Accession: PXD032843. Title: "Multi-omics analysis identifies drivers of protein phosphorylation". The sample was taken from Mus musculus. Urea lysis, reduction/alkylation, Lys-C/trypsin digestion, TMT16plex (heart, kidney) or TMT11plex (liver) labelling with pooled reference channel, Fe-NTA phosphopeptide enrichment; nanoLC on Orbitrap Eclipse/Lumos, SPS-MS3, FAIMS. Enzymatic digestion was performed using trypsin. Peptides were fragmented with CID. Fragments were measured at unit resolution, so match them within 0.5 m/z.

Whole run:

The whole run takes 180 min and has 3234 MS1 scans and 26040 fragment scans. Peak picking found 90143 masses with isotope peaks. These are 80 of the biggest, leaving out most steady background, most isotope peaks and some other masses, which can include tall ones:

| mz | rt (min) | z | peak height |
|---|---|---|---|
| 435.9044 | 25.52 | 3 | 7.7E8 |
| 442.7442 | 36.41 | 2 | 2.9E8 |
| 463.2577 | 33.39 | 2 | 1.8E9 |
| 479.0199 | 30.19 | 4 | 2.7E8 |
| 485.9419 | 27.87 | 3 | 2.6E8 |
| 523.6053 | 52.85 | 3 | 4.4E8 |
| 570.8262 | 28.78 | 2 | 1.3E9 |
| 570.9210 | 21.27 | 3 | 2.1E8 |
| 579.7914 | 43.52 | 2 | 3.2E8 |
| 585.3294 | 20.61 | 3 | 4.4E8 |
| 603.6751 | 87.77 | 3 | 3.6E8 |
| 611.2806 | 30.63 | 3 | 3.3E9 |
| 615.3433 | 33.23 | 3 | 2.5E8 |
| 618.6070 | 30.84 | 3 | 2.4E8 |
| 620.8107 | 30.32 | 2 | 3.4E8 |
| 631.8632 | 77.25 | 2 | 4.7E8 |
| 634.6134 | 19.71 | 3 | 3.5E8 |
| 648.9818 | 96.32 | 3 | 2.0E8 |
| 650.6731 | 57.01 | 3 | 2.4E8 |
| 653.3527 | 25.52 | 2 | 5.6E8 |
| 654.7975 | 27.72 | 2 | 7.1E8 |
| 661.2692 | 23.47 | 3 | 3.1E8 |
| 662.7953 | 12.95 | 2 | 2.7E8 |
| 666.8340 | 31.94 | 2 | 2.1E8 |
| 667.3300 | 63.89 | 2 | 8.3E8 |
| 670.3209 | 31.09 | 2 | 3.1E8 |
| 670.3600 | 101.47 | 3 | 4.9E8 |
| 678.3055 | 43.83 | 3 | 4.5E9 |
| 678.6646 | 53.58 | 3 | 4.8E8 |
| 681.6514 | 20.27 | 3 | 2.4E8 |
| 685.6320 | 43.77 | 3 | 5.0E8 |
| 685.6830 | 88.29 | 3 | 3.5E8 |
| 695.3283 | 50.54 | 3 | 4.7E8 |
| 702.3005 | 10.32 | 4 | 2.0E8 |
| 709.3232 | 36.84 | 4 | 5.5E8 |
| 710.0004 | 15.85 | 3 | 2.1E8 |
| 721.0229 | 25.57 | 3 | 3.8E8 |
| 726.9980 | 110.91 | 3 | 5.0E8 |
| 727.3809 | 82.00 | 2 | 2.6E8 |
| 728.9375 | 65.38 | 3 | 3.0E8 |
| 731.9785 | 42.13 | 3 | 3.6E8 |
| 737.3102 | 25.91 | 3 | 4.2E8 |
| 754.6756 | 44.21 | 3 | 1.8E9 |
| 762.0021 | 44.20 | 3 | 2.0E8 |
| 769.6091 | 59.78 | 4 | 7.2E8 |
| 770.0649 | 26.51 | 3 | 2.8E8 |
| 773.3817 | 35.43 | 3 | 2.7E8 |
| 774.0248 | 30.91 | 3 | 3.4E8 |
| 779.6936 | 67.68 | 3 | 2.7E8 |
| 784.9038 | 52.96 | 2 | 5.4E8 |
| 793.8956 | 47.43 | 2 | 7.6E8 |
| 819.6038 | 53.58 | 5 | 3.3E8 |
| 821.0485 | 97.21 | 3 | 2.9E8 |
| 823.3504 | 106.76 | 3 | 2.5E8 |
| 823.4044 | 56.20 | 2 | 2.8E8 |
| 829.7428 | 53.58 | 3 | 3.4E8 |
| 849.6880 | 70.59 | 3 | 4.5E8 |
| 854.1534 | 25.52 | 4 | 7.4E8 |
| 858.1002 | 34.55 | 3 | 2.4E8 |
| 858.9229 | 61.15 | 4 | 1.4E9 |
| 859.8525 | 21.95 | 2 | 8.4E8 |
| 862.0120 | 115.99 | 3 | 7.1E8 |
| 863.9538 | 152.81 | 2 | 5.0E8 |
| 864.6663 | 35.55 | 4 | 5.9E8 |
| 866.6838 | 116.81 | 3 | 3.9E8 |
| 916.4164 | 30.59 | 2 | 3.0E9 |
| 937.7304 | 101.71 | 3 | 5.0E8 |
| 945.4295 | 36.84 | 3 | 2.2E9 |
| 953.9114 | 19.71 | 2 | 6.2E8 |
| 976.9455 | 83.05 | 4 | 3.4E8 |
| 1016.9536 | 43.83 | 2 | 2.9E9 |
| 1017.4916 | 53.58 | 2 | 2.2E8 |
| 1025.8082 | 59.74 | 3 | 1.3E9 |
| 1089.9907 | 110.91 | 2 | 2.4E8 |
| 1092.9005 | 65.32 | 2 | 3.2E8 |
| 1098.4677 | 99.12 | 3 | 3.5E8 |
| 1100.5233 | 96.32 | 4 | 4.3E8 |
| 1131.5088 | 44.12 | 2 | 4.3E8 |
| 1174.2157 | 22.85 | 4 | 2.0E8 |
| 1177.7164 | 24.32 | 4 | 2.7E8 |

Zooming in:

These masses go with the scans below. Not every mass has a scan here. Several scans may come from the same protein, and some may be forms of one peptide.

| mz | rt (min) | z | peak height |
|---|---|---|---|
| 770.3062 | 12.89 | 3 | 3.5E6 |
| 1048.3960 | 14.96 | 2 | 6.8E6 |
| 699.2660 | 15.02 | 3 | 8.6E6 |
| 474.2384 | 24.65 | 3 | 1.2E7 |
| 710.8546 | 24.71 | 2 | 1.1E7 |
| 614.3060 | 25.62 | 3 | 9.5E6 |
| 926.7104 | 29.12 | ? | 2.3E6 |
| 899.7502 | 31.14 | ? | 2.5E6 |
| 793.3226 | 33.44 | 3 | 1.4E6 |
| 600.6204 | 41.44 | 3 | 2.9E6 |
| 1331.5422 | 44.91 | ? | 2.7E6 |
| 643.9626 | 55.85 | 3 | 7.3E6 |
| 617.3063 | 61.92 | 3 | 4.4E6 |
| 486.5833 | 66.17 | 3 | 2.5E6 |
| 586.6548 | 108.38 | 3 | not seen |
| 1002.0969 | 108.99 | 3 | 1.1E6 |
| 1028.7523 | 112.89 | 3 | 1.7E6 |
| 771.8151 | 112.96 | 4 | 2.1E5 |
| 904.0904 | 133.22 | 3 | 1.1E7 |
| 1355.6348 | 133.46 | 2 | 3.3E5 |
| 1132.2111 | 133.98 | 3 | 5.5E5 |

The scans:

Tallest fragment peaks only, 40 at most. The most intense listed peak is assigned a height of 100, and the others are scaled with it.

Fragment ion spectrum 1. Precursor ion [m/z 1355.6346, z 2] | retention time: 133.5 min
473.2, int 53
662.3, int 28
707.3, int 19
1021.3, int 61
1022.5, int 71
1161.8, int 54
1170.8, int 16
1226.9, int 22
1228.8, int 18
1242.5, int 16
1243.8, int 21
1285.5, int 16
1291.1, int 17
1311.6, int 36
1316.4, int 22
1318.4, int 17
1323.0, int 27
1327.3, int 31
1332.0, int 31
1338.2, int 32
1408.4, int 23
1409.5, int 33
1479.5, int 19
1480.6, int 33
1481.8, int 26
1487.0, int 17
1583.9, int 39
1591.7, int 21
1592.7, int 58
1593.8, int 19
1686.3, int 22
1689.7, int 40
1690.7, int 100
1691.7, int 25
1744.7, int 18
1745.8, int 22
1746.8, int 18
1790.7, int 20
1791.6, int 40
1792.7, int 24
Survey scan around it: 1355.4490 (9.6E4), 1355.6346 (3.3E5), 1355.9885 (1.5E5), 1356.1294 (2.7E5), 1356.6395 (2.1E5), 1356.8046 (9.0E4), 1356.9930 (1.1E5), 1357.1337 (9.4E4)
Rank 1: (+42.01)-SLQYGAEETPLAGS(+79.97)YGAADSFPK(+229.16) [moderate, 65%]; or (+42.01)-SLQYGAEETPLAGSY(+79.97)GAADSFPK(+229.16) [very low, 20%]; or (+42.01)-SLQYGAEETPLAGSYGAADS(+79.97)FPK(+229.16) [very low, 10%]
Source protein: Ras-related GTP-binding protein C (Rragc, Q99K70)
Explained peaks for the leading candidate:
473.2: y2
662.3: b6
707.3: y4
1021.3: b9 or y8
1170.8: y20^2
1285.5: b12-17
1291.1: y22^2
1408.4: y11
1479.5: y12
1591.7: y14-98 or b15-98
1592.7: y13
1593.8: y13 13C
1689.7: y14
1790.7: y15 or b18-98

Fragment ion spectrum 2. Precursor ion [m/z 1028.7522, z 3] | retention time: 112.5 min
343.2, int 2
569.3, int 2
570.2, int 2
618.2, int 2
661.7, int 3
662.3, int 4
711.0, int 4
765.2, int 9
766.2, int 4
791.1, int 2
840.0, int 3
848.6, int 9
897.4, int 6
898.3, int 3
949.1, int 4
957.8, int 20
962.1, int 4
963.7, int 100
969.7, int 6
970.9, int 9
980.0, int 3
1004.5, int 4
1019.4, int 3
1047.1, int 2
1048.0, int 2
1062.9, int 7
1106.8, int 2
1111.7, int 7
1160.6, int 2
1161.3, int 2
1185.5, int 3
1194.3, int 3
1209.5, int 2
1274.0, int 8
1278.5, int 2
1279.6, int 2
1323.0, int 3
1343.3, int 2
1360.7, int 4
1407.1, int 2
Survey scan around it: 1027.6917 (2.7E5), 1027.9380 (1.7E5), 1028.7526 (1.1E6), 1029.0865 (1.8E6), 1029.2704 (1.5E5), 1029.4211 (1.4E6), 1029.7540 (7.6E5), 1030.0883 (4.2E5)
Rank 1: (+229.16)-LPELNWRS(+79.97)DEEDEDS(+79.97)DFGEEQR [very high, 99%]
Source protein: Glycerol-3-phosphate acyltransferase 1, mitochondrial (Gpam, Q61586)
Explained peaks:
343.2: b1
569.3: b3
618.2: y5
711.0: b9^2
765.2: y6
766.2: y6 13C
791.1: b11-98^2
840.0: b11^2
848.6: b12-98^2
897.4: b12^2
962.1: b13^2
970.9: b14-98^2
1019.4: b14^2
1111.7: b16-98^2
1160.6: b16^2
1185.5: b17-98^2
1209.5: y19-98^2
1274.0: y20-98^2
1278.5: b19-98^2

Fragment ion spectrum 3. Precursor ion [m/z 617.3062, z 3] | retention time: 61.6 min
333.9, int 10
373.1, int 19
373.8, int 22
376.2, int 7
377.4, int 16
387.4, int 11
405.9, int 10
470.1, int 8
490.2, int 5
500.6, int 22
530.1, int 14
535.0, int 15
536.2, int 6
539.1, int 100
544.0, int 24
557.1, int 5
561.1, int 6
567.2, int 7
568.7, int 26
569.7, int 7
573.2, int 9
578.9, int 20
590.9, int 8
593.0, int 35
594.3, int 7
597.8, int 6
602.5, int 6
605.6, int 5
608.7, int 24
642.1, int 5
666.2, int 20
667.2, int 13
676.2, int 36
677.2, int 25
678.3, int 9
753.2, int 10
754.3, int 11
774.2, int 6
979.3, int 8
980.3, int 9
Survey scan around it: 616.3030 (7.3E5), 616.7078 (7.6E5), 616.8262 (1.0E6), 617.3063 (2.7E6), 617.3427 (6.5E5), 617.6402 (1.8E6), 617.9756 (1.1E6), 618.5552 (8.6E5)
Rank 1: (+229.16)-ISYT(+79.97)PPESPVASHR [moderate, 65%]; or (+229.16)-IS(+79.97)YTPPESPVASHR [very low, 30%]
Source protein: Transcription factor ETV6 (Etv6, P97360)
Explained peaks for the leading candidate:
377.4: y7^2
470.1: y4
490.2: y9^2
500.6: b7-98^2
539.1: y10^2
544.0: b8-98^2
593.0: b8^2 or b3
666.2: y6
676.2: b4-98
753.2: y7
754.3: y13^2
774.2: b4
979.3: y9

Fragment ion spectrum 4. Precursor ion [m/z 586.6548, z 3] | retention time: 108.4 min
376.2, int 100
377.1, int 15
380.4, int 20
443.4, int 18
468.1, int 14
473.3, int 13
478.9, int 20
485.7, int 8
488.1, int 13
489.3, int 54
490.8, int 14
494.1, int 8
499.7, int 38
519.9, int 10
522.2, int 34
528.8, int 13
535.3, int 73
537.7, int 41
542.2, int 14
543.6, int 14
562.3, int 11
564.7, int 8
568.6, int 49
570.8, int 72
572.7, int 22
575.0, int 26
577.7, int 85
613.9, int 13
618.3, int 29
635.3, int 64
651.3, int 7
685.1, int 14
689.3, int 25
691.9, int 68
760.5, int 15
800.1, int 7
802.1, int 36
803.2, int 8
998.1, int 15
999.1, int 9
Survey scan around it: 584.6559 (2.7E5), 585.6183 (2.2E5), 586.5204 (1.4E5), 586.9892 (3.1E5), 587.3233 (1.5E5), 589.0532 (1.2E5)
Rank 1: (+229.16)-Y(+79.97)SLEPVAAELK(+229.16) [moderate, 65%]; or (+229.16)-YS(+79.97)LEPVAAELK(+229.16) [very low, 35%]
Source protein: Phosphoglycerate kinase 1 (Pgk1, P09411)
Explained peaks for the leading candidate:
376.2: y1
377.1: y1 13C
478.9: y7^2
489.3: y2
490.8: b6-18^2
499.7: b6^2
535.3: b7^2
542.2: b2-18
543.6: y8^2
570.8: b8^2
618.3: y3
635.3: b9^2
689.3: y4
691.9: b10^2
760.5: y5
802.1: b4
803.2: b4 13C

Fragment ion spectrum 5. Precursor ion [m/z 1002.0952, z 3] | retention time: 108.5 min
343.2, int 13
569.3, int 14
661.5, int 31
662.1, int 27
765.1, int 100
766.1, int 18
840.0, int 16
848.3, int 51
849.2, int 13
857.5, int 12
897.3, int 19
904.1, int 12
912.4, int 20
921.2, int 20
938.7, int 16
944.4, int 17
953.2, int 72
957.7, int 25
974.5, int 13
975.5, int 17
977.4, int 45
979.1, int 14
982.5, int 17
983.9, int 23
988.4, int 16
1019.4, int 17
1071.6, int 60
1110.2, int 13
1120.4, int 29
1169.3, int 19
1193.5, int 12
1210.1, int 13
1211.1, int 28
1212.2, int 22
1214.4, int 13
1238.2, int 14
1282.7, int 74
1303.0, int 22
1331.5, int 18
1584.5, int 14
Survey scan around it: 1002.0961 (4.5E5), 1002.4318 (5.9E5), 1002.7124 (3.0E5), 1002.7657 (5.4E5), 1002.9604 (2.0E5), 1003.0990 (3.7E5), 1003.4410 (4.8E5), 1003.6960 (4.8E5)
Compared with scan 2, the neutral mass is about 79.97 Da lighter. Shared peaks include that scan's b1, b3, b11^2, b12^2, b14^2 and y6.
Rank 1: (+229.16)-LPELNWRS(+79.97)DEEDEDSDFGEEQR [very high, 98%]
Source protein: Glycerol-3-phosphate acyltransferase 1, mitochondrial (Gpam, Q61586)
Explained peaks:
343.2: b1
569.3: b3
661.5: b9-98^2
765.1: y6
766.1: y6 13C
840.0: b11^2
848.3: b12-98^2
897.3: b12^2
953.2: b13-18^2 or b13-17^2
982.5: b6
1019.4: b14^2
1071.6: b16-98^2
1120.4: b16^2 or b7-18
1169.3: y19-98^2
1211.1: y10
1212.2: y10 13C
1238.2: b19-98^2
1282.7: y20^2
1303.0: b20-98^2
1331.5: y21^2
1584.5: y13

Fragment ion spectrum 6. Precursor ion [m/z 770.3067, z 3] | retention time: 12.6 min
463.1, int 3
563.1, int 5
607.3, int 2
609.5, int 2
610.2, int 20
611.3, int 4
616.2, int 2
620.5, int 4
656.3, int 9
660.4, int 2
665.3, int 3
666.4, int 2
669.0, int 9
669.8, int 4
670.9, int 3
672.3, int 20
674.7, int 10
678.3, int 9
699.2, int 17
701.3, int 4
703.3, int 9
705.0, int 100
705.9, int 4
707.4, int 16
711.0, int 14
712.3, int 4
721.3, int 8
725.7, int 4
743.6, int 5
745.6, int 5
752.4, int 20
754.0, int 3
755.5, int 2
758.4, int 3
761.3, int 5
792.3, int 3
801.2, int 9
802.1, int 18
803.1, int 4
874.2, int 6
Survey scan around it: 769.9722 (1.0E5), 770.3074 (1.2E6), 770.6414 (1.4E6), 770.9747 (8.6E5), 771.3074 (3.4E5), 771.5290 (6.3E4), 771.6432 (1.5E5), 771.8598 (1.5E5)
Rank 1: (+229.16)-HC(+57.02)T(+79.97)PS(+79.97)PDRS(+79.97)PELSSNR [low, 55%]; or (+229.16)-HC(+57.02)T(+79.97)PS(+79.97)PDRSPELSS(+79.97)NR [very low, 15%]; or (+229.16)-HC(+57.02)T(+79.97)PS(+79.97)PDRSPELS(+79.97)SNR [very low, 10%]
Source protein: RNA-binding protein 15 (Rbm15, Q0VBL3)
Explained peaks for the leading candidate:
463.1: y4
610.2: b3-98
611.3: b3-98 13C
705.0: y6 or b9-98^2
707.4: b4-98
754.0: b10-98^2
801.2: y13^2

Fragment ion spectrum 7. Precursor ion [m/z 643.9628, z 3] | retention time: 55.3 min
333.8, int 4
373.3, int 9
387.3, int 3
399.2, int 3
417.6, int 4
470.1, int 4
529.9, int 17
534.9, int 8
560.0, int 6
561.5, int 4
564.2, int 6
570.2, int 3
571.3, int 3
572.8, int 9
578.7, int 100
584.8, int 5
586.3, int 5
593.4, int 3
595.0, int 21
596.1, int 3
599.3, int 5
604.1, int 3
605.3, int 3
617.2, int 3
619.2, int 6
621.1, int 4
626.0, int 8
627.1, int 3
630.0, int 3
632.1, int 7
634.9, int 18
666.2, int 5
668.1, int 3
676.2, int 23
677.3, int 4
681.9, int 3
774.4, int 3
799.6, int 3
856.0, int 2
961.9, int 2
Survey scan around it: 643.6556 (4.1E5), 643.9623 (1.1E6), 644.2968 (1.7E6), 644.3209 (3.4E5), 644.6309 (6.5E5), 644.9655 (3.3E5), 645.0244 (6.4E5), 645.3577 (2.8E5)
Rank 1: (+229.16)-ISYT(+79.97)PPES(+79.97)PVASHR [high, 90%]; or (+229.16)-IS(+79.97)YTPPES(+79.97)PVASHR [very low, 10%]
Source protein: Transcription factor ETV6 (Etv6, P97360)
Explained peaks for the leading candidate:
399.2: y3
470.1: y4
529.9: y10-98^2 or y13^3
578.7: y10^2
593.4: b3
666.2: y6
676.2: b4-98
677.3: b4-98 13C
774.4: b4

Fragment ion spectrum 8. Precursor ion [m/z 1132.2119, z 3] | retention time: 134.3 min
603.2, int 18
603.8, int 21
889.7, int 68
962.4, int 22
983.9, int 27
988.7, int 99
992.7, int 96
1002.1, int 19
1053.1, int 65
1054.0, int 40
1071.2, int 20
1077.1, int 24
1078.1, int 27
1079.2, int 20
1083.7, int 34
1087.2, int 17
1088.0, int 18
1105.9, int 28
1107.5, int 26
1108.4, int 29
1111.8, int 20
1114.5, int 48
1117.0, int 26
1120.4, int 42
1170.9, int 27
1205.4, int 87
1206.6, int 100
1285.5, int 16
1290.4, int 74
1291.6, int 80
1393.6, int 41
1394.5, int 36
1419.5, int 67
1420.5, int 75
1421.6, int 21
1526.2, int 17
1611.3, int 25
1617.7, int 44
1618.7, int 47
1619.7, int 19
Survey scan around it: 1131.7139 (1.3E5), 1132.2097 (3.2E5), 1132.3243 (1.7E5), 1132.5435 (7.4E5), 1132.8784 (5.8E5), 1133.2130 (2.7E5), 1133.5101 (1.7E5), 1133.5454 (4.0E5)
Rank 1: unidentified

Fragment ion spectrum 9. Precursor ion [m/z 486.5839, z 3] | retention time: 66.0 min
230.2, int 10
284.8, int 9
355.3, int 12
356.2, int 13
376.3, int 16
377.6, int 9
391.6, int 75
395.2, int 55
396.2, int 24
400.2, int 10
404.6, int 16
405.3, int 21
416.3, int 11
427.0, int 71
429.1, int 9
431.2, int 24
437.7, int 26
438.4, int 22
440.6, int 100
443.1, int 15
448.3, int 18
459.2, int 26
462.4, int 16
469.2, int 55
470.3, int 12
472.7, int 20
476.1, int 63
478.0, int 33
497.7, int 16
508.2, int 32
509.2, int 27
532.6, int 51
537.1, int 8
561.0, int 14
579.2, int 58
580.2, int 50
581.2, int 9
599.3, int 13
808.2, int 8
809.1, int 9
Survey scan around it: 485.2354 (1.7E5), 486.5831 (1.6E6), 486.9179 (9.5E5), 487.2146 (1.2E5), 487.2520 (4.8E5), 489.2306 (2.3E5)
Rank 1: (+229.16)-SLS(+79.97)PGGAALGYR [moderate, 75%]; or (+229.16)-S(+79.97)LSPGGAALGYR [very low, 15%]
Source protein: RNA-binding protein 15 (Rbm15, Q0VBL3)
Explained peaks for the leading candidate:
391.6: b7-98^2
395.2: y3
404.6: b6^2
427.0: b8-98^2
431.2: y9^2 or b7-18^2
440.6: b7^2
476.1: b8^2
508.2: y4
532.6: b9^2
561.0: b10^2
579.2: y5
808.2: b6

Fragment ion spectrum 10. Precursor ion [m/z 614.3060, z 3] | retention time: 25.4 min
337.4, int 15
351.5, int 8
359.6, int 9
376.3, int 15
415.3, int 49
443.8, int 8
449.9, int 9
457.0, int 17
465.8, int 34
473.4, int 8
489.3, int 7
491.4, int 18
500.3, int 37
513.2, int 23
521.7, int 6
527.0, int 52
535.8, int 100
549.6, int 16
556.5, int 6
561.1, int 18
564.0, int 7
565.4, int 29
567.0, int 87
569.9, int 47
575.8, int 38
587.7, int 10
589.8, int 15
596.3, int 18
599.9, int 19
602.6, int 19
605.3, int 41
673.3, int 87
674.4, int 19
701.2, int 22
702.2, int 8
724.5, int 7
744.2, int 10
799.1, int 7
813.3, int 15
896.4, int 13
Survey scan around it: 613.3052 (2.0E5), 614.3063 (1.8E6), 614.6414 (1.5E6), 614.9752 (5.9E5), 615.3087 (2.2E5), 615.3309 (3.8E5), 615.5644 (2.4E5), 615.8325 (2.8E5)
Rank 1: (+229.16)-SC(+57.02)SHQTS(+79.97)APSLK(+229.16) [high, 90%]; or (+229.16)-SC(+57.02)SHQT(+79.97)SAPSLK(+229.16) [very low, 10%]
Source protein: Ras-related GTP-binding protein C (Rragc, Q99K70)
Explained peaks for the leading candidate:
337.4: y4^2
376.3: y1
415.3: b5^2
465.8: b6^2
489.3: y2
500.3: b7-98^2
521.7: y8-98^2
535.8: b8-98^2
549.6: b7^2
564.0: b3
575.8: b8-18^2
673.3: y4
674.4: y4 13C
701.2: b4
702.2: b4 13C
724.5: b11-18^2
744.2: y5
813.3: y6-98

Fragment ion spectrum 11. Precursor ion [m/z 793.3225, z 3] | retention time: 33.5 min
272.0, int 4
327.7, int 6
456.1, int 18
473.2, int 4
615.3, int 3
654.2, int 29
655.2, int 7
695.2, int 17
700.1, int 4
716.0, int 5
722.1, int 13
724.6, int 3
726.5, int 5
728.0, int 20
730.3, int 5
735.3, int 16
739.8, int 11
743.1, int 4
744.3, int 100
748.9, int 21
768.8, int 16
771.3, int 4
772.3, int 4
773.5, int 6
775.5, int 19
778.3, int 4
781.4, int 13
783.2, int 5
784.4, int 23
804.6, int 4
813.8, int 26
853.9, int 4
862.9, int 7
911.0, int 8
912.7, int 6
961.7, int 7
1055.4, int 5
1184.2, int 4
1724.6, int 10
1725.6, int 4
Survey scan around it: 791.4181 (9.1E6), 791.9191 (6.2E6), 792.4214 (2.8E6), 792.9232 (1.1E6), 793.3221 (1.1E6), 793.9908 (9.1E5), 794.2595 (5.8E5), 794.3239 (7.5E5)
Rank 1: (+229.16)-ELES(+79.97)GTEES(+79.97)DEEPTPSPR [moderate, 75%]; or (+229.16)-ELESGT(+79.97)EES(+79.97)DEEPTPSPR [very low, 20%]
Source protein: Mitogen-activated protein kinase kinase kinase 4 (Map3k4, O08648)
Explained peaks for the leading candidate:
272.0: y2
327.7: y6^2
456.1: y4
654.2: y6
655.2: y6 13C
724.6: b10-18^2
726.5: y12^2
768.8: y13-17^2 or y13-18^2
783.2: y7
813.8: b12-98^2
853.9: b12-18^2
912.7: b14-98^2
1055.4: b7
1184.2: b8
1724.6: b12
1725.6: b12 13C

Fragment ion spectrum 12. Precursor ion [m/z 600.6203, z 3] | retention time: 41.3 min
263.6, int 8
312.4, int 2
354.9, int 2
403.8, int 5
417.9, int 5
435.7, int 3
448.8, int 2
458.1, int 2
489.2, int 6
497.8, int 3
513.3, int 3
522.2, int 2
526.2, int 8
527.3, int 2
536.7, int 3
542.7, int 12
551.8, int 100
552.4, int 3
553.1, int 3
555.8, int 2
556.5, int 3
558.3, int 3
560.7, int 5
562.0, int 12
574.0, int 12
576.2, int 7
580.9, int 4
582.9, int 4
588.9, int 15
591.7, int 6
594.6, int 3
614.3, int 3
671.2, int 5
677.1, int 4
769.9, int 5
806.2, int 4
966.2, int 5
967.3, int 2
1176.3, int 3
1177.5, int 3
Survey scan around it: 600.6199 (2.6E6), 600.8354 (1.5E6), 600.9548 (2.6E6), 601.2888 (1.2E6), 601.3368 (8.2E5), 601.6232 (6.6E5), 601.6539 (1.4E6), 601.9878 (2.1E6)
Rank 1: (+229.16)-RAS(+79.97)PLC(+57.02)ETSAGWR [very high, 99%]
Source protein: RNA-binding protein 15 (Rbm15, Q0VBL3)
Explained peaks:
263.6: b3-98^2
448.8: b6-98^2
513.3: b7-98^2
526.2: b3-98
527.3: b3-98 13C
553.1: b7-18^2
562.0: b7^2
576.2: y5
588.9: y10^2
671.2: b11-98^2
677.1: y6
806.2: y7
966.2: y8
967.3: y8 13C
1176.3: y10
1177.5: y10 13C

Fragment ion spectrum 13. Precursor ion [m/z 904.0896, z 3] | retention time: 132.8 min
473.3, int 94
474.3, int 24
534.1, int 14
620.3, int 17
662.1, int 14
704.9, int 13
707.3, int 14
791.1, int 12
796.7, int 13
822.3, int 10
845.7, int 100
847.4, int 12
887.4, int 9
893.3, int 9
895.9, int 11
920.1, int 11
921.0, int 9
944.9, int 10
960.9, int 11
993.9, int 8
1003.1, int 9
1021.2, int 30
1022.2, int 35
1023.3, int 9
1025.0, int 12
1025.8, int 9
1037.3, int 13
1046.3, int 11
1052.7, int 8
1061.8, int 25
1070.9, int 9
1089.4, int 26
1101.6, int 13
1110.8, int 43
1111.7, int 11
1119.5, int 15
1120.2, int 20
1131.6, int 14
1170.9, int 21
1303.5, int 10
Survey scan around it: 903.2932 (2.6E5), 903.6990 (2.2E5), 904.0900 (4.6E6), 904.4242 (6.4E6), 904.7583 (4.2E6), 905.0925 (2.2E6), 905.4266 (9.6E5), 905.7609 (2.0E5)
Rank 1: (+42.01)-SLQYGAEETPLAGSY(+79.97)GAADSFPK(+229.16) [low, 45%]; or (+42.01)-SLQYGAEETPLAGS(+79.97)YGAADSFPK(+229.16) [very low, 35%]; or (+42.01)-SLQYGAEET(+79.97)PLAGSYGAADSFPK(+229.16) [very low, 15%]
Source protein: Ras-related GTP-binding protein C (Rragc, Q99K70)
Explained peaks for the leading candidate:
473.3: y2
474.3: y2 13C
534.1: b4
620.3: y3
662.1: b6
704.9: y11^2
707.3: y4
791.1: b7
796.7: y13^2
822.3: y5
845.7: y14^2 or b15^2
893.3: y6
895.9: y15^2
920.1: b8
944.9: b18^2
960.9: y16^2
1021.2: b9 or y8
1025.0: y17^2
1046.3: b20^2
1089.4: y19^2
1110.8: b21-18^2
1119.5: b21^2
1170.9: y20^2

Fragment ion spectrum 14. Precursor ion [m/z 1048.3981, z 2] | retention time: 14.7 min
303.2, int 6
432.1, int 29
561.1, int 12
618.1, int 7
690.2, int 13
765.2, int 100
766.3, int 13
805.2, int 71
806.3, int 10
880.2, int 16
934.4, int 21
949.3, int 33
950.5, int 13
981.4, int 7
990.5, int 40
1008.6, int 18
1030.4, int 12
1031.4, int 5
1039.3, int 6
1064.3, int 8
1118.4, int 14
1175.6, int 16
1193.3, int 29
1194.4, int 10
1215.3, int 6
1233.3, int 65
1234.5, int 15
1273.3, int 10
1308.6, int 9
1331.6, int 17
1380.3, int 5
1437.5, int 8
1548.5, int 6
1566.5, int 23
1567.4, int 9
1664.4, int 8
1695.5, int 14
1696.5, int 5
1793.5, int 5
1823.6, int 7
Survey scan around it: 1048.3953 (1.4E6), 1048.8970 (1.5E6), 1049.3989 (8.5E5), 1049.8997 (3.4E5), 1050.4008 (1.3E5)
Rank 1: (+229.16)-SDEEDEDS(+79.97)DFGEEQR [very high, 99%]
Source protein: Glycerol-3-phosphate acyltransferase 1, mitochondrial (Gpam, Q61586)
Explained peaks:
303.2: y2
432.1: y3 or b2
561.1: y4 or b3
618.1: y5
690.2: b4
765.2: y6
766.3: y6 13C
805.2: b5
806.3: b5 13C
880.2: y7
934.4: b6
949.3: y8-98
950.5: y8-98 13C
1039.3: prec-18^2
1064.3: y9-98
1118.4: b8-98
1193.3: y10-98
1194.4: y10-98 13C
1233.3: b9-98
1234.5: b9-98 13C
1273.3: y10-18
1380.3: b10-98
1437.5: y12-98 or b11-98
1566.5: y13-98 or b12-98
1664.4: y13 or b12
1695.5: b13-98
1696.5: b13-98 13C
1793.5: b13
1823.6: b14-98

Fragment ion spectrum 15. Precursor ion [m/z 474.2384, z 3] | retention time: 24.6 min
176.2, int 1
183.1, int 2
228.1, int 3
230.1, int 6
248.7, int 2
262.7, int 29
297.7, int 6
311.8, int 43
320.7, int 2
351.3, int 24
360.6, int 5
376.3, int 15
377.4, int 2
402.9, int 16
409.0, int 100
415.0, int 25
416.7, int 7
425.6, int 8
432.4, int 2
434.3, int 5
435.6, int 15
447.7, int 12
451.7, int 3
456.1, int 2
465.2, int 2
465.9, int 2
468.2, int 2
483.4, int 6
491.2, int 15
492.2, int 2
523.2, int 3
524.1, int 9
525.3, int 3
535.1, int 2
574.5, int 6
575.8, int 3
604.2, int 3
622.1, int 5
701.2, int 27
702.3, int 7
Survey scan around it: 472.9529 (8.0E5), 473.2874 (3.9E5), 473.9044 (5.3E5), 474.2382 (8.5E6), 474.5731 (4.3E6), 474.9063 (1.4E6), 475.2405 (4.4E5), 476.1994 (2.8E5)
Rank 1: (+229.16)-S(+79.97)RS(+79.97)PLDK(+229.16) [very high, 99%]
Source protein: RNA-binding protein 15 (Rbm15, Q0VBL3)
Explained peaks:
228.1: b2-98^2
311.8: b3-98^2
351.3: y4^2
376.3: y1
377.4: y1 13C
409.0: b4^2
416.7: b5-98^2
491.2: y2
492.2: y2 13C
523.2: b6^2
604.2: y3
622.1: b3-98
701.2: y4
702.3: y4 13C

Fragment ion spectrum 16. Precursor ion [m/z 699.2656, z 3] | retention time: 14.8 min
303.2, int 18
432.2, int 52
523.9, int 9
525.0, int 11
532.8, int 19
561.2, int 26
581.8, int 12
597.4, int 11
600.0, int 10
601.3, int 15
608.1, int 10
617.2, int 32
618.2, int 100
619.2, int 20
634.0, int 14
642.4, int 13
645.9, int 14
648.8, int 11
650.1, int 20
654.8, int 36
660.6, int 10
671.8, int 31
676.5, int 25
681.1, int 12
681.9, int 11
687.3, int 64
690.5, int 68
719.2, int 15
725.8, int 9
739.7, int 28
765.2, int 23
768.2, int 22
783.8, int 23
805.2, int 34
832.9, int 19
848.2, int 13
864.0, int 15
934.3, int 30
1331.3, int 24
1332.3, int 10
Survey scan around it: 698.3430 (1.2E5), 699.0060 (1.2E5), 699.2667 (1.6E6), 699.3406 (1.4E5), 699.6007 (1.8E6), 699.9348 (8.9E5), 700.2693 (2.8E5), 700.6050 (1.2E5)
Same neutral mass as scan 14, at another charge and at about the same time. The peaks in common include scan 14's b5, b6, y2, y5 and y6.
Rank 1: (+229.16)-SDEEDEDS(+79.97)DFGEEQR [very high, 99%]
Source protein: Glycerol-3-phosphate acyltransferase 1, mitochondrial (Gpam, Q61586)
Explained peaks:
303.2: y2
432.2: y3 or b2
523.9: y8^2
525.0: b7^2
532.8: y9-98^2
561.2: y4 or b3
581.8: y9^2
597.4: y10-98^2
601.3: y5-17
617.2: b9-98^2
618.2: y5
619.2: y5 13C
654.8: y11-98^2
690.5: b4 or b10-98^2
719.2: b11-98^2 or y12-98^2
739.7: b10^2
765.2: y6
768.2: y12^2 or b11^2
783.8: b12-98^2 or y13-98^2
805.2: b5
832.9: y13^2 or b12^2
848.2: b13-98^2
934.3: b6
1331.3: b9
1332.3: b9 13C

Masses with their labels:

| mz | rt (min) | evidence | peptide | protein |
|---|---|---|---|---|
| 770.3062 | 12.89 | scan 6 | (+229.16)-HC(+57.02)T(+79.97)PS(+79.97)PDRS(+79.97)PELSSNR (site uncertain) | Rbm15 |
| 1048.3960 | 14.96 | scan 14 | (+229.16)-SDEEDEDS(+79.97)DFGEEQR | Gpam |
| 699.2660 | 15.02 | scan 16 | (+229.16)-SDEEDEDS(+79.97)DFGEEQR | Gpam |
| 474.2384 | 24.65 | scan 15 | (+229.16)-S(+79.97)RS(+79.97)PLDK(+229.16) | Rbm15 |
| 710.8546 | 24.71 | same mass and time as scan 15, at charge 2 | (+229.16)-S(+79.97)RS(+79.97)PLDK(+229.16) | Rbm15 |
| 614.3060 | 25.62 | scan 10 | (+229.16)-SC(+57.02)SHQTS(+79.97)APSLK(+229.16) (site uncertain) | Rragc |
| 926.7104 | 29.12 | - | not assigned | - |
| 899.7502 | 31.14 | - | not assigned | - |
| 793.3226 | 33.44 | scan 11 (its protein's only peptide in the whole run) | (+229.16)-ELES(+79.97)GTEES(+79.97)DEEPTPSPR (site uncertain) | Map3k4 (rests on one peptide) |
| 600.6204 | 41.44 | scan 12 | (+229.16)-RAS(+79.97)PLC(+57.02)ETSAGWR | Rbm15 |
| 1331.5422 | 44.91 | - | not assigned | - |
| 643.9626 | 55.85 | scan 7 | (+229.16)-ISYT(+79.97)PPES(+79.97)PVASHR (site uncertain) | Etv6 |
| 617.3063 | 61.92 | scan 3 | (+229.16)-ISYT(+79.97)PPESPVASHR (site uncertain) | Etv6 |
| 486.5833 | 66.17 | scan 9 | (+229.16)-SLS(+79.97)PGGAALGYR (site uncertain) | Rbm15 |
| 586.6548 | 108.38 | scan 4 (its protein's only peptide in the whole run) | (+229.16)-Y(+79.97)SLEPVAAELK(+229.16) (site uncertain) | Pgk1 (rests on one peptide) |
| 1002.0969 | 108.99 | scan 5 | (+229.16)-LPELNWRS(+79.97)DEEDEDSDFGEEQR | Gpam |
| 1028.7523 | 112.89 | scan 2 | (+229.16)-LPELNWRS(+79.97)DEEDEDS(+79.97)DFGEEQR | Gpam |
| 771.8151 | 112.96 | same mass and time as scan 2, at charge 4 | (+229.16)-LPELNWRS(+79.97)DEEDEDS(+79.97)DFGEEQR | Gpam |
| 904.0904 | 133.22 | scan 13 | (+42.01)-SLQYGAEETPLAGSY(+79.97)GAADSFPK(+229.16) (site uncertain) | Rragc |
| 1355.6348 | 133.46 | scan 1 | (+42.01)-SLQYGAEETPLAGS(+79.97)YGAADSFPK(+229.16) (site uncertain) | Rragc |
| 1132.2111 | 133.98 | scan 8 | not assigned | - |

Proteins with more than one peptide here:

- Scans 1, 10 and 13: 2 peptides of Ras-related GTP-binding protein C (Rragc, Q99K70). These scans cover residues 2-24 and 375-386 of its 398 residues.
- Scans 2, 5, 14 and 16: 2 peptides of Glycerol-3-phosphate acyltransferase 1, mitochondrial (Gpam, Q61586). These scans cover residues 680-701 of its 827 residues.
- Scans 6, 9, 12 and 15: 4 peptides of RNA-binding protein 15 (Rbm15, Q0VBL3). These scans cover residues 18-30, 256-262, 291-302 and 666-681 of its 962 residues.